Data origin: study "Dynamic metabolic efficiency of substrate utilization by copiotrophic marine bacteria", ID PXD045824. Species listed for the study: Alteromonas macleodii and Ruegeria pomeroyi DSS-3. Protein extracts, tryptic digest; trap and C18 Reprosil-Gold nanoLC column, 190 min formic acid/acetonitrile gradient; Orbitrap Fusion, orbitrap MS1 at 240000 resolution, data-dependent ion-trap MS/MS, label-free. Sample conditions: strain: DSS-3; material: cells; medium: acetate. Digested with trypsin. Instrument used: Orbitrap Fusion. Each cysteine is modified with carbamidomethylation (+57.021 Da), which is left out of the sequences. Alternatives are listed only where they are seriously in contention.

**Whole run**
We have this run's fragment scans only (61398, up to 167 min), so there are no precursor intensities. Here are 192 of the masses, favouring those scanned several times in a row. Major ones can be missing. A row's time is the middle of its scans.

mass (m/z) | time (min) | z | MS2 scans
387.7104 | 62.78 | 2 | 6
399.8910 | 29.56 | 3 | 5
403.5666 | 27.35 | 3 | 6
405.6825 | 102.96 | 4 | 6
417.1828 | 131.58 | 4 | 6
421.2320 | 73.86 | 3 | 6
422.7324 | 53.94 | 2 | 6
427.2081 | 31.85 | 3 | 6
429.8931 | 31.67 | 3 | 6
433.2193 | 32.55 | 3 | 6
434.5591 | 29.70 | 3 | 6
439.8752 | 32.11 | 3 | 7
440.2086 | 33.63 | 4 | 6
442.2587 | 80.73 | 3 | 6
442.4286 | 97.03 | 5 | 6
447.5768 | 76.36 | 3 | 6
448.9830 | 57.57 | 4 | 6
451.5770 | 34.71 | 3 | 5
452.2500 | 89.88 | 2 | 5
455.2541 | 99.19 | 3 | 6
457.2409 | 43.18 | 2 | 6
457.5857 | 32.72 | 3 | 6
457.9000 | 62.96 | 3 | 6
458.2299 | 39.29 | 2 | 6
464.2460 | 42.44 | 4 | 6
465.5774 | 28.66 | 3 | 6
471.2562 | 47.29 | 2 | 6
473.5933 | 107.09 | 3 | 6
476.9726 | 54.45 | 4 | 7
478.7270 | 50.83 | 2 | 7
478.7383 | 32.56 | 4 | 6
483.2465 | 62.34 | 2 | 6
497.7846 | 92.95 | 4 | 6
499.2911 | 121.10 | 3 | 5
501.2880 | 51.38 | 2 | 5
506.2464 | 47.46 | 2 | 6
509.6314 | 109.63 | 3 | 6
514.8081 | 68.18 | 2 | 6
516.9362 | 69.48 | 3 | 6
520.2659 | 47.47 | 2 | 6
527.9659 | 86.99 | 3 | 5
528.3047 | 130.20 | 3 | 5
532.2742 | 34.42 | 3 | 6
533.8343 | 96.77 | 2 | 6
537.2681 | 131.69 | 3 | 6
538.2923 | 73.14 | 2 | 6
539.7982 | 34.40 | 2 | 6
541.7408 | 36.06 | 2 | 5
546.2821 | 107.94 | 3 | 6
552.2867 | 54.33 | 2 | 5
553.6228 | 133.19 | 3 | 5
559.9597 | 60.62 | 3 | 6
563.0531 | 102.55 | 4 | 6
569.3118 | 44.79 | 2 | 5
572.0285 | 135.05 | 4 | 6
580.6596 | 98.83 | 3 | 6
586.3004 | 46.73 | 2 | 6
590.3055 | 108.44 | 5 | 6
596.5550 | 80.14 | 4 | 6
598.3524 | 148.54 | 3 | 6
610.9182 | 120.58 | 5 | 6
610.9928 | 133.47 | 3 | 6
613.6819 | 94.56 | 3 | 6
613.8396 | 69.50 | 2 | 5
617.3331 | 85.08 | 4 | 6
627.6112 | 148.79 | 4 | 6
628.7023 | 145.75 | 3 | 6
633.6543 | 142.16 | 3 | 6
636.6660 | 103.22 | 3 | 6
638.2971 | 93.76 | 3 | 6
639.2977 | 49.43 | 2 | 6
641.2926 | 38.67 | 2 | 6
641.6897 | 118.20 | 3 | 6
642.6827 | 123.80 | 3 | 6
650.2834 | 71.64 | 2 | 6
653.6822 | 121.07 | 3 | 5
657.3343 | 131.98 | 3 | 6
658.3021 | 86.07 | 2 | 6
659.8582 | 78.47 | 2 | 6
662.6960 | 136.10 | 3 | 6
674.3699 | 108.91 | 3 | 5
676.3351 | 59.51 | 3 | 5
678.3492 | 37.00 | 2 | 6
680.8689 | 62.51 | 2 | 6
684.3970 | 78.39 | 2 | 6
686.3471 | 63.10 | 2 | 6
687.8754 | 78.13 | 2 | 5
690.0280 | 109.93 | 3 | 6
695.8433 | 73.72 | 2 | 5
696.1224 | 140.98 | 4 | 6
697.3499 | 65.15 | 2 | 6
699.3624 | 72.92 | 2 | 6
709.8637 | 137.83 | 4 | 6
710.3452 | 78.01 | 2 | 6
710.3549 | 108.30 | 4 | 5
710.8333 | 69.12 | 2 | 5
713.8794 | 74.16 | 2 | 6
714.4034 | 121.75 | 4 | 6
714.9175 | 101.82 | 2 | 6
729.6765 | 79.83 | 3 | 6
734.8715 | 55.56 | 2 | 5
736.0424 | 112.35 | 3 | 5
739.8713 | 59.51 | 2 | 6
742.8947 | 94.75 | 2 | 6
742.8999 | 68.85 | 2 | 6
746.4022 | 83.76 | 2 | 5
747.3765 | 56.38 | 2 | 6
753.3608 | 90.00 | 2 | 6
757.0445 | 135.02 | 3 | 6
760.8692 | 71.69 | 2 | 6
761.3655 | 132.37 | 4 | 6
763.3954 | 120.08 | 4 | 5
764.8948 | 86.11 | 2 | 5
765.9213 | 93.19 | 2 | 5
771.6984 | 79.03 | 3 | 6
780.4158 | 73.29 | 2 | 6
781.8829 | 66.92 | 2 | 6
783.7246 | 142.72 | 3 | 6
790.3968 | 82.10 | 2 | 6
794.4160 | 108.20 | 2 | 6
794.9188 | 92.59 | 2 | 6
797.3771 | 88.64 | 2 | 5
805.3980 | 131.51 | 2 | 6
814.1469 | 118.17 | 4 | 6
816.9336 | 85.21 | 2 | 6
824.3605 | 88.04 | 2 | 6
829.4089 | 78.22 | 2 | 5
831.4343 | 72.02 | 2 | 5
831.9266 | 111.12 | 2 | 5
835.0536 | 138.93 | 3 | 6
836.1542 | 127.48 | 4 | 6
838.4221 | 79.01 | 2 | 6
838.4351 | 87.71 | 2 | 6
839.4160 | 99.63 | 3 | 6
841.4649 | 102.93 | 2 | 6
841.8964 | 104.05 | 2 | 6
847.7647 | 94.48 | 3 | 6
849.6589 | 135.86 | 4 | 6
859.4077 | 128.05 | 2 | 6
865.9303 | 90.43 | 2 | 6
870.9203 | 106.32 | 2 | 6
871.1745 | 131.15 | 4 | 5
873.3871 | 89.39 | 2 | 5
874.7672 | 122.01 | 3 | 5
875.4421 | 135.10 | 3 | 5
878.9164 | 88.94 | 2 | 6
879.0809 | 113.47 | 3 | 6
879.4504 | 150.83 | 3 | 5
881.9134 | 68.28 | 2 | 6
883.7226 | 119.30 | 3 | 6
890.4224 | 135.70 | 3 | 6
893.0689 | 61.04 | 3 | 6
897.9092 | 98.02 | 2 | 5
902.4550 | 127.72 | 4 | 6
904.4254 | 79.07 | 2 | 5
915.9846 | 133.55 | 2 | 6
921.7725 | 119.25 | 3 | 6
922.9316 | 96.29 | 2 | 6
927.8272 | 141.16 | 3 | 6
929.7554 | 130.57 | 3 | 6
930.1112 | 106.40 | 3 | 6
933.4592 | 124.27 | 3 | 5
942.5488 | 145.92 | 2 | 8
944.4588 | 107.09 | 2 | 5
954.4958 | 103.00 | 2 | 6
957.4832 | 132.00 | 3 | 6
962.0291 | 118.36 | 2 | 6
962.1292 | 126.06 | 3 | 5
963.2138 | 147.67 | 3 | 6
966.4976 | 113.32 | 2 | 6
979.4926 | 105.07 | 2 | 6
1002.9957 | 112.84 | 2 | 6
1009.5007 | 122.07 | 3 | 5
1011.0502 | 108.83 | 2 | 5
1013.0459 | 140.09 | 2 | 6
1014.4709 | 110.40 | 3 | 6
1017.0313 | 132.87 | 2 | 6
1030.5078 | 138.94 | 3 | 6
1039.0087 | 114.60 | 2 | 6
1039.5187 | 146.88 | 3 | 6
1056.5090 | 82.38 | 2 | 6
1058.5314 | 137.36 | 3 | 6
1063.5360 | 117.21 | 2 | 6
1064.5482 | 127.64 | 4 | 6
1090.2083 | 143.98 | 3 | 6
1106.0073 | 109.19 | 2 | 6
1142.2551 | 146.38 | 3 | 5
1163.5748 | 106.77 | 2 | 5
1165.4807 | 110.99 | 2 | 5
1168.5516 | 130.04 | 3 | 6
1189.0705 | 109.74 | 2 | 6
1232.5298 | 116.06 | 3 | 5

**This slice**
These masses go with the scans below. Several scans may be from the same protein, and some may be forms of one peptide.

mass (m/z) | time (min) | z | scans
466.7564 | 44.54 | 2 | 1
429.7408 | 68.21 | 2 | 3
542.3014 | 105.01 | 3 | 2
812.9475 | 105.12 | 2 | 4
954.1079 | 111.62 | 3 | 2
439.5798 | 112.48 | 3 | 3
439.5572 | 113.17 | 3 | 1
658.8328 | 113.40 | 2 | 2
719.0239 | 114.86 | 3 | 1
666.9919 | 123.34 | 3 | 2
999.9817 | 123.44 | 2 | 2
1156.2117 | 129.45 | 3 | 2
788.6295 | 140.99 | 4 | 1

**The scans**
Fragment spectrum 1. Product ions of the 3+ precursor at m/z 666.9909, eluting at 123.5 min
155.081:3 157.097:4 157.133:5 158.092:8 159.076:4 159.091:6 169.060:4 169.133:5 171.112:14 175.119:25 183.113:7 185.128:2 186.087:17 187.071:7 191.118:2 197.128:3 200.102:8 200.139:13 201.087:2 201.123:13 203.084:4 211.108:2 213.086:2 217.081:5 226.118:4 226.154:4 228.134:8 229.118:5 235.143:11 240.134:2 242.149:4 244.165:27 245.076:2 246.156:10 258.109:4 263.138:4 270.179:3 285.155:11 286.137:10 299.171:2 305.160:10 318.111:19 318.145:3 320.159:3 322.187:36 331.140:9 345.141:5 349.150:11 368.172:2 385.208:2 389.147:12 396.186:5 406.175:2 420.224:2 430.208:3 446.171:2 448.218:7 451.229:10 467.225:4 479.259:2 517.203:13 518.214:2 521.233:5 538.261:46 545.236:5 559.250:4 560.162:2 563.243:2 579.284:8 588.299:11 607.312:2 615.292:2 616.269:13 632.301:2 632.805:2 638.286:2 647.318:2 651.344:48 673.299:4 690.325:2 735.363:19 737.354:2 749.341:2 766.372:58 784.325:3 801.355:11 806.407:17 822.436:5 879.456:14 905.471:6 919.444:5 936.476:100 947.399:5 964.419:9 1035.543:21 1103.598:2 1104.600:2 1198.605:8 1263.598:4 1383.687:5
Match: ADMAQVGQYVGLDISEFR
Probability correct: 99%
Protein: RNA polymerase sigma factor RpoD (rpoD, Q5LSL7)
What each peak is:
- 936.48: y8
- 766.37: y6
- 651.34: y5
- 538.26: y4
- 322.19: y2
- 175.12: y1
- 1035.54: y9
- 318.11: b3
- 186.09: internal-GQ
- 171.11: internal-GL
- 879.46: y7
- 517.20: b5
- 201.12: internal-IS
- 200.14: internal-QV-CO
- 616.27: b6
- 389.15: b4
- 235.14: internal-YV-CO
- 349.15: internal-GQY
- 801.36: b8
- 285.16: internal-QVG
- 286.14: internal-GLD
- 305.16: y2-NH3
- 451.23: y3
- 964.42: b9
- 331.14: internal-MAQ
- 200.10: internal-AQ
- 228.13: internal-QV
- 1198.61: y10
- 158.09: y1-NH3
- 448.22: internal-VGQY
- 183.11: internal-IS-H2O
- 187.07: b2
- 229.12: internal-LD
- 919.44: y8-NH3
- 1383.69: y12
- 217.08: internal-SE
- 947.40: b9-NH3
- 521.23: y4-NH3
- 673.30: b7
- 157.10: internal-VG
- 263.14: internal-YV
- 203.08: internal-MA
- 169.06: b2-H2O
- 226.12: y3^2
- 159.08: a2
- 270.18: internal-VGL
- 430.21: internal-MAQV
- 320.16: internal-YVG
- 784.33: b8-NH3
- 299.17: internal-AQV
- 446.17: internal-DMAQ
- 749.34: y6-NH3
- 385.21: internal-VGLD

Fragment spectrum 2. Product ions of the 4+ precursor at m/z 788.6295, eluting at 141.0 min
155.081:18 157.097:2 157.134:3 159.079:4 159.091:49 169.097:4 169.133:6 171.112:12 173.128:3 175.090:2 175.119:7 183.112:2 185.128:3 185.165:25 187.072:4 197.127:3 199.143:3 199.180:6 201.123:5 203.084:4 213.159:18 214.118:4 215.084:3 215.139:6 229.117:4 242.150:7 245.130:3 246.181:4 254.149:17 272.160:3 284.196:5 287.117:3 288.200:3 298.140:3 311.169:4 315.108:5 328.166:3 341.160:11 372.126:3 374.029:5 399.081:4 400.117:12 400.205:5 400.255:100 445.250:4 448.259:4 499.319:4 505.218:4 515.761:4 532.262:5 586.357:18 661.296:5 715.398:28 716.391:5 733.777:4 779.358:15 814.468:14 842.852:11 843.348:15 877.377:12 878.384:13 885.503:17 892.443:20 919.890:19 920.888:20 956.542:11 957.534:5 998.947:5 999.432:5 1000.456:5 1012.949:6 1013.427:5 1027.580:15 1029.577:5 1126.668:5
Match: not identified

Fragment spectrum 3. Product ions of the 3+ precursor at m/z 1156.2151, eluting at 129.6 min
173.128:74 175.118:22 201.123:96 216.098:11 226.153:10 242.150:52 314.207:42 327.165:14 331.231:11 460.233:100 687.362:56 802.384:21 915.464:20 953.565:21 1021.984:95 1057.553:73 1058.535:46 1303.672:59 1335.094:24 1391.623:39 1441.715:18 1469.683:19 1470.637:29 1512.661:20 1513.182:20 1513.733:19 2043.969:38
Match: unidentified

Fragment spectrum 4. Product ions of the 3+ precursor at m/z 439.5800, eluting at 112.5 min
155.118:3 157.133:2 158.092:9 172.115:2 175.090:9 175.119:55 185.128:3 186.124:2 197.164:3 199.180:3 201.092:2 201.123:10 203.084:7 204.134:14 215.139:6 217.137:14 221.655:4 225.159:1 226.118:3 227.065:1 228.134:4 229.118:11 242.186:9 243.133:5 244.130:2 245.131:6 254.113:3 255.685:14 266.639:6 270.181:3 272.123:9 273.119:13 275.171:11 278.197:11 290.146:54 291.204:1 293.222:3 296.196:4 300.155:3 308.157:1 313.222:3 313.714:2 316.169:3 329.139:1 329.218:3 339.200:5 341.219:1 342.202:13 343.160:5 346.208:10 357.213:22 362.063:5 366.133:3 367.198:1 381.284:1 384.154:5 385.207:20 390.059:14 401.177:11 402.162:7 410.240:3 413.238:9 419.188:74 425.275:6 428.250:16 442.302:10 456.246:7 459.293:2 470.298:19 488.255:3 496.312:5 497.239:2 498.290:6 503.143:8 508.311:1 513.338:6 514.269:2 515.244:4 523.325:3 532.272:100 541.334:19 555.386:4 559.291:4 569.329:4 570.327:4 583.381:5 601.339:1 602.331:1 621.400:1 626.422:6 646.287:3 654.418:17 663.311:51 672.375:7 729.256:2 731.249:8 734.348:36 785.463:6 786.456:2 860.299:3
Match: LKDIIAMLEDR
Probability correct: 50%
Alternative assignments: LKDIIAMIEDR [50%]
Protein: DUF465 domain-containing protein (SPO0894, Q5LV08)
What each peak is, assuming the first:
- 532.27: y4
- 419.19: y3
- 175.12: y1
- 290.15: y2
- 663.31: y5
- 734.35: y6
- 357.21: b3
- 470.30: b4
- 654.42: b6
- 217.14: internal-ML-CO
- 342.20: internal-DII
- 273.12: y2-NH3
- 229.12: internal-DI
- 401.18: y3-H2O
- 442.30: a4
- 201.12: internal-DI-CO
- 175.09: internal-AM-CO
- 158.09: y1-NH3
- 242.19: b2
- 413.24: internal-DIIA
- 203.08: internal-AM
- 402.16: y3-NH3
- 215.14: internal-LE-CO
- 626.42: a6
- 245.13: internal-ML
- 785.46: b7
- 266.64: y4^2
- 243.13: internal-LE
- 583.38: b5
- 339.20: b3-H2O
- 515.24: y4-NH3
- 555.39: a5
- 646.29: y5-NH3
- 316.17: internal-IAM
- 329.22: a3
- 185.13: internal-IA
- 244.13: internal-KD
- 157.13: internal-IA-CO
- 201.09: y3-H2O^2
- 225.16: b2-NH3

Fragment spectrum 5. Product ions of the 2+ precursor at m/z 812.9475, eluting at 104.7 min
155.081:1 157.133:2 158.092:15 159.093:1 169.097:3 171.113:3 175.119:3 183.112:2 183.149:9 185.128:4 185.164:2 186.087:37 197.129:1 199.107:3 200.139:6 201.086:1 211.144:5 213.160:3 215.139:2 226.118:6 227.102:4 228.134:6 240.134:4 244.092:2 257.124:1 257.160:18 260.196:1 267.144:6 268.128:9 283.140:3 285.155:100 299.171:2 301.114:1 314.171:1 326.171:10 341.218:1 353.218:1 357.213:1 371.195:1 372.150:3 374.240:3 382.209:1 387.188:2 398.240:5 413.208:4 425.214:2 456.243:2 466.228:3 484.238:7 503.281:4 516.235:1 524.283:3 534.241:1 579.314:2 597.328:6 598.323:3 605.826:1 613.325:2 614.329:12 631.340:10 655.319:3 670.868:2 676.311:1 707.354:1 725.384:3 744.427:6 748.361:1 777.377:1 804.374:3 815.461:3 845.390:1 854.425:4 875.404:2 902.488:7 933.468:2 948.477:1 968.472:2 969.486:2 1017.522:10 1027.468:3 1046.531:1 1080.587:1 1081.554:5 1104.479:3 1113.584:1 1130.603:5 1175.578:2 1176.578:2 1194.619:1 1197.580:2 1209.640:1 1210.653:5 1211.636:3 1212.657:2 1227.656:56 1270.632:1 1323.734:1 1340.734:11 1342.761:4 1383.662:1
Match: NAVLPLDSAIQENLK
Probability correct: 99%
Protein: RNA polymerase sigma factor RpoD (rpoD, Q5LSL7)
What each peak is:
- 285.16: b3
- 1227.66: y11
- 186.09: b2
- 257.16: a3
- 158.09: a2
- 614.33: y11^2
- 1340.73: y12
- 326.17: internal-PLD
- 1017.52: y9
- 631.34: y5
- 183.15: internal-LP-CO
- 268.13: b3-NH3
- 902.49: y8
- 484.24: internal-PLDSA
- 597.33: internal-PLDSAI
- 267.14: b3-H2O
- 228.13: internal-NL
- 200.14: internal-NL-CO
- 744.43: y6
- 211.14: internal-LP
- 1130.60: y10
- 398.24: b4
- 503.28: y4
- 185.13: internal-AI
- 815.46: y7
- 171.11: internal-AV
- 213.16: internal-VL
- 374.24: y3
- 372.15: internal-QEN
- 387.19: internal-LDSA
- 244.09: internal-EN
- 157.13: internal-AI-CO
- 185.16: internal-VL-CO
- 613.33: y5-H2O
- 670.87: y12^2
- 357.21: y3-NH3
- 1209.64: y11-H2O
- 260.20: y2
- 1113.58: y10-NH3

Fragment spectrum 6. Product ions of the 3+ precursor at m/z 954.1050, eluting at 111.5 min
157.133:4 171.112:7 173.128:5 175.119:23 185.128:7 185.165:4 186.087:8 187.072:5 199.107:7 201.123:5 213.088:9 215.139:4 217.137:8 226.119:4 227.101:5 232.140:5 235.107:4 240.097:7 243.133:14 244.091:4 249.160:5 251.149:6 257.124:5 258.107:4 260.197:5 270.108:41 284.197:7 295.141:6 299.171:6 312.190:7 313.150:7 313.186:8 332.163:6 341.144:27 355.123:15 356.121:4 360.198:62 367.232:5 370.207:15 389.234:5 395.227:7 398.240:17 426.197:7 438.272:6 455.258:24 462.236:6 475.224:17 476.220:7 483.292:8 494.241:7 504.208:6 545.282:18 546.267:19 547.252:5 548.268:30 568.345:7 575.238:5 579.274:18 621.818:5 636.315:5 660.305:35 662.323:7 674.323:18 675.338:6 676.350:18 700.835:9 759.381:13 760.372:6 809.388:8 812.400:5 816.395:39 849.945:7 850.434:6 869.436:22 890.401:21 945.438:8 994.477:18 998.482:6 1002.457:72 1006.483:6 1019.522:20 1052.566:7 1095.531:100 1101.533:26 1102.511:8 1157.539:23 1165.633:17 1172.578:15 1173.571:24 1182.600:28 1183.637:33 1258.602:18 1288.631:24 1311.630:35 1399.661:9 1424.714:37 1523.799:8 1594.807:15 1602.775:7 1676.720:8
Match: no confident match
Some peaks fit a peptide that may have been co-isolated: LAQGLLEYETLTGEEIK [z=2] - b2 185.13, y2 260.20, b3 313.19, b4 370.21, b5 483.29, y6 676.35, y9 1019.52, y11 1311.63, y12 1424.71

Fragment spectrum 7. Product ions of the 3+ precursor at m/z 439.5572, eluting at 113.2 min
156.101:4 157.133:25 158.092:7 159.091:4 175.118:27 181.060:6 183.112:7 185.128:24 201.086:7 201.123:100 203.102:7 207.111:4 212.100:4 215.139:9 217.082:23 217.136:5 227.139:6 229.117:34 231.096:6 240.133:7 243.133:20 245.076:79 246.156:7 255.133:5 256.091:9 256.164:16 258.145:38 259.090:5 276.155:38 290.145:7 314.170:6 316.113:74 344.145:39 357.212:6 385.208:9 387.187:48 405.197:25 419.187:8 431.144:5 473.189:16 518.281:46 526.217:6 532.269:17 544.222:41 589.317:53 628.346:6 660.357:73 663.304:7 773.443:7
Match: DLDEAIAALEEK
Probability correct: 99%
Protein: DUF465 domain-containing protein (SPO0894, Q5LV08)
What each peak is:
- 201.12: a2
- 245.08: internal-DE
- 316.11: internal-DEA
- 660.36: y6
- 589.32: y5
- 387.19: y3-H2O
- 518.28: y4
- 544.22: b5
- 344.15: b3
- 258.15: y2-H2O
- 276.16: y2
- 229.12: b2
- 157.13: internal-AI-CO
- 405.20: y3
- 185.13: internal-AI
- 217.08: internal-DE-CO
- 243.13: internal-LE
- 473.19: b4
- 256.16: internal-AIA
- 385.21: internal-EAIA
- 215.14: internal-LE-CO
- 203.10: y3^2
- 773.44: y7
- 201.09: internal-EA
- 526.22: b5-H2O
- 314.17: internal-EAI
- 231.10: internal-EE-CO
- 259.09: internal-EE

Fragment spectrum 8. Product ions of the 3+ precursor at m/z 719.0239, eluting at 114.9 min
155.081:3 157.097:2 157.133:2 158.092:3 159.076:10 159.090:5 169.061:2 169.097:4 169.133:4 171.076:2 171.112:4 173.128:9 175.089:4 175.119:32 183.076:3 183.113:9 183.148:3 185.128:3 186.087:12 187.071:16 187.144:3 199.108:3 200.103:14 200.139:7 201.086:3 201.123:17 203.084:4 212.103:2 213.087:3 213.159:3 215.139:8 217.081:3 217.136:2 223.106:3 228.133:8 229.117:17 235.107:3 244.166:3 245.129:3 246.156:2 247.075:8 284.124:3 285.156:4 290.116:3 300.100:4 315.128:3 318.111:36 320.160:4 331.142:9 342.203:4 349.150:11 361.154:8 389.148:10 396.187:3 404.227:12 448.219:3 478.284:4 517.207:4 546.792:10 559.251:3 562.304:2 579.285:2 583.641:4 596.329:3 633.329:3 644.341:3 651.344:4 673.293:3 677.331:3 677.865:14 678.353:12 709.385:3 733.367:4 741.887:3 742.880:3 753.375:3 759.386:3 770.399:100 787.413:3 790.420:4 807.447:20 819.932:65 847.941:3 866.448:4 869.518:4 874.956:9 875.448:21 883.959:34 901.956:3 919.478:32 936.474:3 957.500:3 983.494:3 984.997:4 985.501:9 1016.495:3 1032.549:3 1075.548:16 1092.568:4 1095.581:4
Compared with scan 1, the neutral mass is about 156.10 Da heavier. Recurring here: scan 1's b2, b3, b4, b5, b7 and y1. Shifted by that mass: scan 1's y2 to 478.28 (y3 here), y5 to 807.45 (y6 here), y8 to 1092.57 (y9 here).
Match: ADMAQVGQYVGLDISEFRR
Probability correct: 99%
Protein: RNA polymerase sigma factor RpoD (rpoD, Q5LSL7)
What each peak is:
- 770.40: y13^2
- 819.93: y14^2
- 318.11: b3
- 883.96: y15^2
- 175.12: y1
- 919.48: y16^2
- 875.45: y15-NH3^2
- 807.45: y6
- 229.12: internal-LD
- 201.12: internal-IS
- 187.07: b2
- 1075.55: y9-NH3
- 200.10: internal-AQ
- 677.87: y11^2
- 186.09: internal-GQ
- 404.23: y6^2
- 349.15: internal-GQY
- 389.15: b4
- 159.08: a2
- 546.79: y9^2
- 874.96: y15-H2O^2
- 173.13: internal-IS-CO
- 331.14: internal-MAQ
- 183.11: internal-IS-H2O
- 228.13: internal-QV
- 247.08: internal-DM
- 361.15: a4
- 200.14: internal-QV-CO
- 478.28: y3
- 285.16: internal-QVG
- 203.08: internal-MA
- 733.37: y12-NH3^2
- 342.20: internal-LDI
- 1092.57: y9
- 517.21: b5
- 300.10: b3-H2O
- 985.00: y17^2
- 175.09: internal-MA-CO
- 320.16: internal-YVG
- 171.11: internal-GL
- 790.42: y6-NH3
- 448.22: internal-VGQY
- 290.12: a3
- 217.08: internal-SE
- 741.89: y12^2
- 596.33: y10^2
- 673.29: b7
- 158.09: y1-NH3
- 677.33: y5-NH3
- 169.06: b2-H2O
- 157.10: internal-VG

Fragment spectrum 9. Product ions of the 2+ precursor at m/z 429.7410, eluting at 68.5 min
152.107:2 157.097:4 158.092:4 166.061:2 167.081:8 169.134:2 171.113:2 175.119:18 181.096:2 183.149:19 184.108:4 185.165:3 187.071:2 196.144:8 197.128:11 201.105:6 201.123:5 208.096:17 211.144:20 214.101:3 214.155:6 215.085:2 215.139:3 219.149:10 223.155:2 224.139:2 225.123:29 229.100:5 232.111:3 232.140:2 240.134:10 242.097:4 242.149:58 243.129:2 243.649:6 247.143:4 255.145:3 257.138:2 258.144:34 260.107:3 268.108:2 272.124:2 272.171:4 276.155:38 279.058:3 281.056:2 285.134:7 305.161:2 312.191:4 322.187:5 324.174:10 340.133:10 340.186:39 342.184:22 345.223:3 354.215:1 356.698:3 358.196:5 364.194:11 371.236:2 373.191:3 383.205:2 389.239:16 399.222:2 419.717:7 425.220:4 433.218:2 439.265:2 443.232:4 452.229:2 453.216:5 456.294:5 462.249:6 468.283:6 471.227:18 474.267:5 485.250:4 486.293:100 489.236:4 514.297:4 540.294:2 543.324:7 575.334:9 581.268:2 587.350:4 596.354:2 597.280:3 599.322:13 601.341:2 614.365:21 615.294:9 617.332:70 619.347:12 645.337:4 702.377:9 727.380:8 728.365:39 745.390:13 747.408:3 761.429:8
Match: LQMPLEK
Probability correct: 99%
Protein: RNA polymerase sigma factor RpoD (rpoD, Q5LSL7)
What each peak is:
- 486.29: y4
- 617.33: y5
- 242.15: b2
- 728.37: y6-NH3
- 340.19: internal-PLE
- 276.16: y2
- 258.14: y2-H2O
- 225.12: b2-NH3
- 342.18: internal-MPL
- 211.14: internal-PL
- 183.15: internal-PL-CO
- 471.23: internal-MPLE
- 389.24: y3
- 599.32: y5-H2O
- 745.39: y6
- 364.19: y6-H2O^2
- 727.38: y6-H2O
- 214.16: a2
- 468.28: y4-H2O
- 243.65: y4^2
- 201.11: internal-MP-CO
- 229.10: internal-MP
- 453.22: b4-NH3
- 260.11: internal-QM
- 232.11: internal-QM-CO
- 373.19: b3
- 452.23: b4-H2O
- 224.14: b2-H2O

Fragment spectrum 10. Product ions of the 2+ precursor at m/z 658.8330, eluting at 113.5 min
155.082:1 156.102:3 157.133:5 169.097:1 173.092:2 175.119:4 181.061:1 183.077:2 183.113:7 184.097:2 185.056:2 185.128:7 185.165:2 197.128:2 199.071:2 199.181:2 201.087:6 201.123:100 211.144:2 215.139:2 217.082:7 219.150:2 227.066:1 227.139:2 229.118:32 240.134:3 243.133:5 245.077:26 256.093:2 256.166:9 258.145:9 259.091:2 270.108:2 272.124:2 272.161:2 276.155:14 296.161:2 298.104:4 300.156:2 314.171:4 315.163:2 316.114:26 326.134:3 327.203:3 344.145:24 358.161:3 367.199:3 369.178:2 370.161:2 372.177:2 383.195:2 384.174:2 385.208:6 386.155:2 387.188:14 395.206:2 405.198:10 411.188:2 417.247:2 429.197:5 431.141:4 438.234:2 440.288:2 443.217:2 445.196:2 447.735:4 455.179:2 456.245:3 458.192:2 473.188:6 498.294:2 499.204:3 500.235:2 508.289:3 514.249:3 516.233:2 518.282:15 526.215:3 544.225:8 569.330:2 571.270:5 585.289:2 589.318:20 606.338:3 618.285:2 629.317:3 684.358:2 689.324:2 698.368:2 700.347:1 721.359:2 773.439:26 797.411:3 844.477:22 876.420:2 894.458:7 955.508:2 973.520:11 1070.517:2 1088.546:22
The same neutral mass as scan 7, at another charge and at about the same time. The peaks in common include scan 7's b3, b4, b5, y2, y3, y4, y5 and y7.
Match: DLDEAIAALEEK
Probability correct: 99%
Protein: DUF465 domain-containing protein (SPO0894, Q5LV08)
What each peak is:
- 201.12: a2
- 229.12: b2
- 245.08: internal-DE
- 773.44: y7
- 316.11: internal-DEA
- 344.15: b3
- 844.48: y8
- 1088.55: y10
- 589.32: y5
- 518.28: y4
- 276.16: y2
- 387.19: y3-H2O
- 973.52: y9
- 405.20: y3
- 258.15: y2-H2O
- 256.17: internal-AIA
- 544.23: b5
- 217.08: internal-DE-CO
- 185.13: internal-AI
- 894.46: b9-H2O
- 473.19: b4
- 385.21: internal-EAIA
- 201.09: internal-EA
- 429.20: internal-LDEA
- 243.13: internal-LE
- 157.13: internal-AI-CO
- 314.17: internal-EAI
- 298.10: internal-DEA-H2O
- 327.20: internal-AIAA
- 326.13: b3-H2O
- 526.22: b5-H2O
- 358.16: internal-LDE
- 259.09: internal-EE
- 215.14: internal-LE-CO
- 445.20: a4
- 443.22: internal-ALEE
- 372.18: internal-LEE
- 183.08: internal-EA-H2O
- 455.18: b4-H2O
- 296.16: internal-EAI-H2O
- 955.51: y9-H2O
- 516.23: a5
- 173.09: internal-EA-CO
- 227.07: internal-DE-H2O

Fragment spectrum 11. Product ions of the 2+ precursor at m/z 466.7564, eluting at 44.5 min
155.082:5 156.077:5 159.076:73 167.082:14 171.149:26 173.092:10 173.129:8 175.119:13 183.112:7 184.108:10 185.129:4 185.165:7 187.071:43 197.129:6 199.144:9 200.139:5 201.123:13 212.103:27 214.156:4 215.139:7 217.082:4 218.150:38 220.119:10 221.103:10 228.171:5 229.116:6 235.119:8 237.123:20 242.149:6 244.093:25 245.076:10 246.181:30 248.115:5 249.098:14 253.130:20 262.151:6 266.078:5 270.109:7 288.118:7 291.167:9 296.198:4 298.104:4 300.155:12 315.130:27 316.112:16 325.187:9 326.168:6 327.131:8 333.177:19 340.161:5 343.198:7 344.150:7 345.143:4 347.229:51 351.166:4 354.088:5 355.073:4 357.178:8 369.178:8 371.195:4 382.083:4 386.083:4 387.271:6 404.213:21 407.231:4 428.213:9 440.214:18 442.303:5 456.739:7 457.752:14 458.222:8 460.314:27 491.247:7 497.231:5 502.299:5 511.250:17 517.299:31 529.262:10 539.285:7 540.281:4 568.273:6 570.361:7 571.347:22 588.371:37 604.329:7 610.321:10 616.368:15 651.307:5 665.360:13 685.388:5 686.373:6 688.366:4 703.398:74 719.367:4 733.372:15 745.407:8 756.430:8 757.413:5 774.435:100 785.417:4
Match: GTADQLTVK
Probability correct: 99%
Protein: DUF465 domain-containing protein (SPO0894, Q5LV08)
What each peak is:
- 774.44: y7
- 703.40: y6
- 159.08: b2
- 347.23: y3
- 588.37: y5
- 246.18: y2
- 315.13: internal-ADQ
- 212.10: b3-H2O
- 460.31: y4
- 571.35: y5-NH3
- 457.75: parent-H2O^2
- 428.21: internal-ADQL
- 357.18: internal-DQL
- 458.22: internal-DQLT
- 327.13: b4-H2O
- 756.43: y7-H2O
- 343.20: y6-H2O^2
- 570.36: y5-H2O
- 288.12: internal-TAD
- 270.11: internal-TAD-H2O
- 568.27: b6-H2O
- 686.37: y6-NH3
- 757.41: y7-NH3
- 685.39: y6-H2O
- 442.30: y4-H2O
- 228.17: y2-H2O
- 345.14: b4
Another precursor seems to contribute: ADEVLADAK [z=2] - b2 187.07, y2 218.15, b3 316.11, y3 333.18, y4 404.21, y5 517.30, y6 616.37, y7 745.41

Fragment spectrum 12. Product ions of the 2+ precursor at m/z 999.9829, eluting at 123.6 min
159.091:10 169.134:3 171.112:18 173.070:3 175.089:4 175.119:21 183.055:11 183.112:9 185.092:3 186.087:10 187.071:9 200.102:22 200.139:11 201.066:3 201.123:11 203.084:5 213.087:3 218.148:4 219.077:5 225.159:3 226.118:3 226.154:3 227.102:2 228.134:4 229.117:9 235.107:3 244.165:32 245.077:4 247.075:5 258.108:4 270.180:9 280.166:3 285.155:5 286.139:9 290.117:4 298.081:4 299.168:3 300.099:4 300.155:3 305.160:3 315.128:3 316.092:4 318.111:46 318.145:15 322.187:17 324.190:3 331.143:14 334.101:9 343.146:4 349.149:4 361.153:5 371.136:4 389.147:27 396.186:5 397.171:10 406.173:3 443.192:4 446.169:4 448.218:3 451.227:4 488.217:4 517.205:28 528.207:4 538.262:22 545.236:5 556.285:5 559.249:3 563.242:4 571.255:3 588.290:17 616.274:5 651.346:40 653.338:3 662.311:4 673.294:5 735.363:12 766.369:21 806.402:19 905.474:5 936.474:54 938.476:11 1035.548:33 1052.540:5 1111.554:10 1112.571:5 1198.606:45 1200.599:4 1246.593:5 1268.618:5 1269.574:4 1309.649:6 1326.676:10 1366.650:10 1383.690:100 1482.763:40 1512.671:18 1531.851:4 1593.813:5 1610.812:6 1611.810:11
Same neutral mass as scan 1, in a different charge state and at about the same time. Recurring here: that scan's y3, y4, y5, y6, y8, y9, y10 and y12.
Match: ADMAQVGQYVGLDISEFR
Probability correct: 99%
Protein: RNA polymerase sigma factor RpoD (rpoD, Q5LSL7)
What each peak is:
- 1383.69: y12
- 936.47: y8
- 318.11: b3
- 1198.61: y10
- 651.35: y5
- 1482.76: y13
- 1035.55: y9
- 517.21: b5
- 389.15: b4
- 200.10: internal-AQ
- 538.26: y4
- 766.37: y6
- 175.12: y1
- 171.11: internal-GL
- 322.19: y2
- 331.14: internal-MAQ
- 201.12: internal-IS
- 200.14: internal-QV-CO
- 1326.68: y11
- 1366.65: y12-NH3
- 186.09: internal-GQ
- 229.12: internal-LD
- 183.11: internal-IS-H2O
- 286.14: internal-GLD
- 270.18: internal-VGL
- 187.07: b2
- 1309.65: y11-NH3
- 1610.81: y14
- 673.29: b7
- 203.08: internal-MA
- 285.16: internal-QVG
- 616.27: b6
- 247.08: internal-DM
- 361.15: a4
- 175.09: internal-MA-CO
- 290.12: a3
- 349.15: internal-GQY
- 228.13: internal-QV
- 446.17: internal-DMAQ
- 451.23: y3
- 300.10: b3-H2O
- 371.14: b4-H2O
- 299.17: internal-AQV
- 448.22: internal-VGQY
- 305.16: y2-NH3

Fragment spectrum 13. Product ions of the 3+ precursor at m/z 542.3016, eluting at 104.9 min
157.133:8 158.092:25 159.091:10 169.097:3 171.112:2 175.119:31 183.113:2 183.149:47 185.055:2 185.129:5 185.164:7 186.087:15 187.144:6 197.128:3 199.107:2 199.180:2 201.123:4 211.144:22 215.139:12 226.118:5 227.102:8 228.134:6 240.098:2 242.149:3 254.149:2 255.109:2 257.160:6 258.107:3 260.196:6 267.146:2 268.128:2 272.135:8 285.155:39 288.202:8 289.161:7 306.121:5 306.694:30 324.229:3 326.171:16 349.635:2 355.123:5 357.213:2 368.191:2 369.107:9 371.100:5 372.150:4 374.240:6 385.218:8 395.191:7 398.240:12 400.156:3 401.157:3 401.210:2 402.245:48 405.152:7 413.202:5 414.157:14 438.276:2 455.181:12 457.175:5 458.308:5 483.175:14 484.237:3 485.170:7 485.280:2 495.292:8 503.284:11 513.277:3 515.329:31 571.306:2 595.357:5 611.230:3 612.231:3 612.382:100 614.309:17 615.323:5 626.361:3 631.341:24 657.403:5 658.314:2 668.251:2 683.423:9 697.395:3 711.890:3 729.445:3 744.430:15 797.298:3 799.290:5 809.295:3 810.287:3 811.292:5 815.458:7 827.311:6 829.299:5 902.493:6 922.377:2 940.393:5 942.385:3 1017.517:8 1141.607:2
The same neutral mass as scan 5, in a different charge state and at about the same time. The peaks in common include that scan's y2, y3, y4, y5, y6, y7, y8 and y9.
Match: NAVLPLDSAIQENLK
Probability correct: 99%
Protein: RNA polymerase sigma factor RpoD (rpoD, Q5LSL7)
What each peak is:
- 285.16: b3
- 158.09: a2
- 631.34: y5
- 614.31: y5-NH3
- 326.17: internal-PLD
- 744.43: y6
- 186.09: b2
- 398.24: b4
- 503.28: y4
- 495.29: b5
- 1017.52: y9
- 815.46: y7
- 374.24: y3
- 260.20: y2
- 257.16: a3
- 902.49: y8
- 413.20: internal-PLDS
- 372.15: internal-QEN
- 484.24: internal-PLDSA
- 324.23: internal-LPL
- 711.89: y13-NH3^2
- 357.21: y3-NH3
- 268.13: b3-NH3
- 267.15: b3-H2O

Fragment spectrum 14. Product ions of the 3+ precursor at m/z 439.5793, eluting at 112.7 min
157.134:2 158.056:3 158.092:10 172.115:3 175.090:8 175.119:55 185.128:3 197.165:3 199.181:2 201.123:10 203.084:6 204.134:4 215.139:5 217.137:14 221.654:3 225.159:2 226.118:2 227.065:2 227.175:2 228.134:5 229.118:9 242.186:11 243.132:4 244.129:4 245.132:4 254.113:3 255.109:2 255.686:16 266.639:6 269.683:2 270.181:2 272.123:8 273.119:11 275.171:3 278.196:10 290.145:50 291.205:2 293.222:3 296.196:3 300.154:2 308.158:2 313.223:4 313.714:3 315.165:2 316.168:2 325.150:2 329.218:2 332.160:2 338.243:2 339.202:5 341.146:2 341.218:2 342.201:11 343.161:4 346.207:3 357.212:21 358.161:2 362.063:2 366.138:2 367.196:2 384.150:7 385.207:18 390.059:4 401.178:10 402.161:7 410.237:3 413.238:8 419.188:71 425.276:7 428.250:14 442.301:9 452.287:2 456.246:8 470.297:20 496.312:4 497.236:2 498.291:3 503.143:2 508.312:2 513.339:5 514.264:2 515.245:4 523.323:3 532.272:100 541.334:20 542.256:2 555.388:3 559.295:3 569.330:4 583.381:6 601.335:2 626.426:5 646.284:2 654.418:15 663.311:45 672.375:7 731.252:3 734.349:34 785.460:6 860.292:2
Match: LKDIIAMLEDR
Probability correct: 50%
Alternative assignments: LKDIIAMIEDR [50%]
Protein: DUF465 domain-containing protein (SPO0894, Q5LV08)
What each peak is, assuming the first:
- 532.27: y4
- 419.19: y3
- 175.12: y1
- 290.15: y2
- 663.31: y5
- 734.35: y6
- 357.21: b3
- 470.30: b4
- 654.42: b6
- 217.14: internal-ML-CO
- 273.12: y2-NH3
- 342.20: internal-DII
- 242.19: b2
- 401.18: y3-H2O
- 201.12: internal-DI-CO
- 158.09: y1-NH3
- 442.30: a4
- 229.12: internal-DI
- 175.09: internal-AM-CO
- 413.24: internal-DIIA
- 402.16: y3-NH3
- 266.64: y4^2
- 583.38: b5
- 203.08: internal-AM
- 785.46: b7
- 215.14: internal-LE-CO
- 339.20: b3-H2O
- 626.43: a6
- 245.13: internal-ML
- 243.13: internal-LE
- 244.13: internal-KD
- 515.25: y4-NH3
- 555.39: a5
- 185.13: internal-IA
- 329.22: a3
- 316.17: internal-IAM
- 358.16: internal-LED
- 332.16: y5^2
- 452.29: b4-H2O
- 225.16: b2-NH3
- 157.13: internal-IA-CO
- 514.26: y4-H2O
- 646.28: y5-NH3
- 227.18: internal-II
- 199.18: internal-II-CO

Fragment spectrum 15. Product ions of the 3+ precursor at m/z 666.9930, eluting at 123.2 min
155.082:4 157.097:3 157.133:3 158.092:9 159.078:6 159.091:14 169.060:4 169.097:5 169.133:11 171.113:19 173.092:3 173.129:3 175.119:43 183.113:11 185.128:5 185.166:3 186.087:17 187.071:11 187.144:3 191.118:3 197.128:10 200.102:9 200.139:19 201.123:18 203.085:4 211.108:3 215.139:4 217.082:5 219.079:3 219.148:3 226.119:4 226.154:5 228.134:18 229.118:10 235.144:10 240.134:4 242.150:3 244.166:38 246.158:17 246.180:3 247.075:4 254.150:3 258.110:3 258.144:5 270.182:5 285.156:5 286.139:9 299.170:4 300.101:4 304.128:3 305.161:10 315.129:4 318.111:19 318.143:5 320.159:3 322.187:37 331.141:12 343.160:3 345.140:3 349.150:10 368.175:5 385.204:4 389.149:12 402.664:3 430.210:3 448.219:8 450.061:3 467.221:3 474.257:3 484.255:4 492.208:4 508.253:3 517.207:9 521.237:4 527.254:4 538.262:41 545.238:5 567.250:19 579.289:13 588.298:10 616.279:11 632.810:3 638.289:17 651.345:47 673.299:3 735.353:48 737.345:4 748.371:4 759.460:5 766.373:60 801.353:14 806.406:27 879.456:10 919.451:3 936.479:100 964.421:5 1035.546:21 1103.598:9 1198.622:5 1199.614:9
The same neutral mass as scan 12, in a different charge state and at about the same time. The peaks in common include that scan's b7, y1, y2, y4, y5, y6, y8 and y9.
Match: ADMAQVGQYVGLDISEFR
Probability correct: 99%
Protein: RNA polymerase sigma factor RpoD (rpoD, Q5LSL7)
What each peak is:
- 936.48: y8
- 766.37: y6
- 651.35: y5
- 175.12: y1
- 538.26: y4
- 322.19: y2
- 1035.55: y9
- 171.11: internal-GL
- 318.11: b3
- 200.14: internal-QV-CO
- 201.12: internal-IS
- 228.13: internal-QV
- 186.09: internal-GQ
- 801.35: b8
- 389.15: b4
- 331.14: internal-MAQ
- 187.07: b2
- 616.28: b6
- 183.11: internal-IS-H2O
- 879.46: y7
- 305.16: y2-NH3
- 229.12: internal-LD
- 349.15: internal-GQY
- 517.21: b5
- 286.14: internal-GLD
- 200.10: internal-AQ
- 158.09: y1-NH3
- 448.22: internal-VGQY
- 159.08: a2
- 285.16: internal-QVG
- 217.08: internal-SE
- 964.42: b9
- 270.18: internal-VGL
- 226.12: y3^2
- 203.09: internal-MA
- 169.06: b2-H2O
- 299.17: internal-AQV
- 247.08: internal-DM
- 300.10: b3-H2O
- 521.24: y4-NH3
- 919.45: y8-NH3
- 430.21: internal-MAQV
- 673.30: b7
- 320.16: internal-YVG
- 219.08: internal-DM-CO
- 157.10: internal-VG
- 173.13: internal-IS-CO

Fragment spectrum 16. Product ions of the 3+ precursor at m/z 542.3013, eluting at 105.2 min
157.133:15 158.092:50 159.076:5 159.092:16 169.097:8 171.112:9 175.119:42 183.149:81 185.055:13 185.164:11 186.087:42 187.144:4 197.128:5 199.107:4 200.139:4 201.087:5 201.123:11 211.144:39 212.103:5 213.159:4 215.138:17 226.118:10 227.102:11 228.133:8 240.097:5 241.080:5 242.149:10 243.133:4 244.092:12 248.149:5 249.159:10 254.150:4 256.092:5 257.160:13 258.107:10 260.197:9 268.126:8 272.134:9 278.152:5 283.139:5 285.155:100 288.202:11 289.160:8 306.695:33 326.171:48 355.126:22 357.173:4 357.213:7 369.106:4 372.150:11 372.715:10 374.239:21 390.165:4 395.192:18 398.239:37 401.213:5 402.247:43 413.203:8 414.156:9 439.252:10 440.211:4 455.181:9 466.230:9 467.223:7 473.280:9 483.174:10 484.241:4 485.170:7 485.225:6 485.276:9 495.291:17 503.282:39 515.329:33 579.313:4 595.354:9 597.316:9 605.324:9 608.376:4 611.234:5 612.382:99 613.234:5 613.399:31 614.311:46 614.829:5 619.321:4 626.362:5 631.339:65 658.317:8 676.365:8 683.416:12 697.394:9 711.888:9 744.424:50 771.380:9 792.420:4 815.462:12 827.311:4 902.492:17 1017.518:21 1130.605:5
Same precursor as scan 13 and at about the same time. Recurring here: scan 13's y2, y3, y4, y5, y6, y7, y8 and y9.
Match: NAVLPLDSAIQENLK
Probability correct: 99%
Protein: RNA polymerase sigma factor RpoD (rpoD, Q5LSL7)
What each peak is:
- 285.16: b3
- 631.34: y5
- 158.09: a2
- 744.42: y6
- 326.17: internal-PLD
- 614.31: y5-NH3
- 186.09: b2
- 503.28: y4
- 398.24: b4
- 374.24: y3
- 1017.52: y9
- 495.29: b5
- 902.49: y8
- 257.16: a3
- 815.46: y7
- 372.15: internal-QEN
- 439.25: internal-LPLD
- 372.72: y6^2
- 260.20: y2
- 605.32: y11-H2O^2
- 711.89: y13-NH3^2
- 268.13: b3-NH3
- 413.20: internal-PLDS
- 357.21: y3-NH3
- 1130.61: y10
- 792.42: b8-H2O
- 484.24: internal-PLDSA
- 357.17: internal-ENL
- 608.38: b6

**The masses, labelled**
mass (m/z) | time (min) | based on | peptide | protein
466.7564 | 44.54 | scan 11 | GTADQLTVK | DUF465 domain-containing protein (Q5LV08)
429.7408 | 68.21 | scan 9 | LQMPLEK | rpoD
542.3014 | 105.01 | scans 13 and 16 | NAVLPLDSAIQENLK | rpoD
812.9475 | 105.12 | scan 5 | NAVLPLDSAIQENLK | rpoD
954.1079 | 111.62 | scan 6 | unknown | -
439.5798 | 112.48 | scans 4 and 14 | LKDIIAMLEDR (I or L uncertain) | DUF465 domain-containing protein (Q5LV08)
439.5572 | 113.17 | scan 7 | DLDEAIAALEEK | DUF465 domain-containing protein (Q5LV08)
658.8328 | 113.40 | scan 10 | DLDEAIAALEEK | DUF465 domain-containing protein (Q5LV08)
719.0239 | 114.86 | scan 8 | ADMAQVGQYVGLDISEFRR | rpoD
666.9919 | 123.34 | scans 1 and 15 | ADMAQVGQYVGLDISEFR | rpoD
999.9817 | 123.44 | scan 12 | ADMAQVGQYVGLDISEFR | rpoD
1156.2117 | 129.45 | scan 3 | unknown | -
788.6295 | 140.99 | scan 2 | unknown | -

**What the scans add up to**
- Scans 1, 5, 8, 9, 12, 13, 15 and 16: 4 peptides of RNA polymerase sigma factor RpoD (rpoD, Q5LSL7). These scans cover residues 389-407, 534-540 and 574-588 of its 660 residues.
- Scans 4, 7, 10, 11 and 14: 3 peptides of DUF465 domain-containing protein (SPO0894, Q5LV08). These scans cover residues 37-57 and 66-76 of its 83 residues.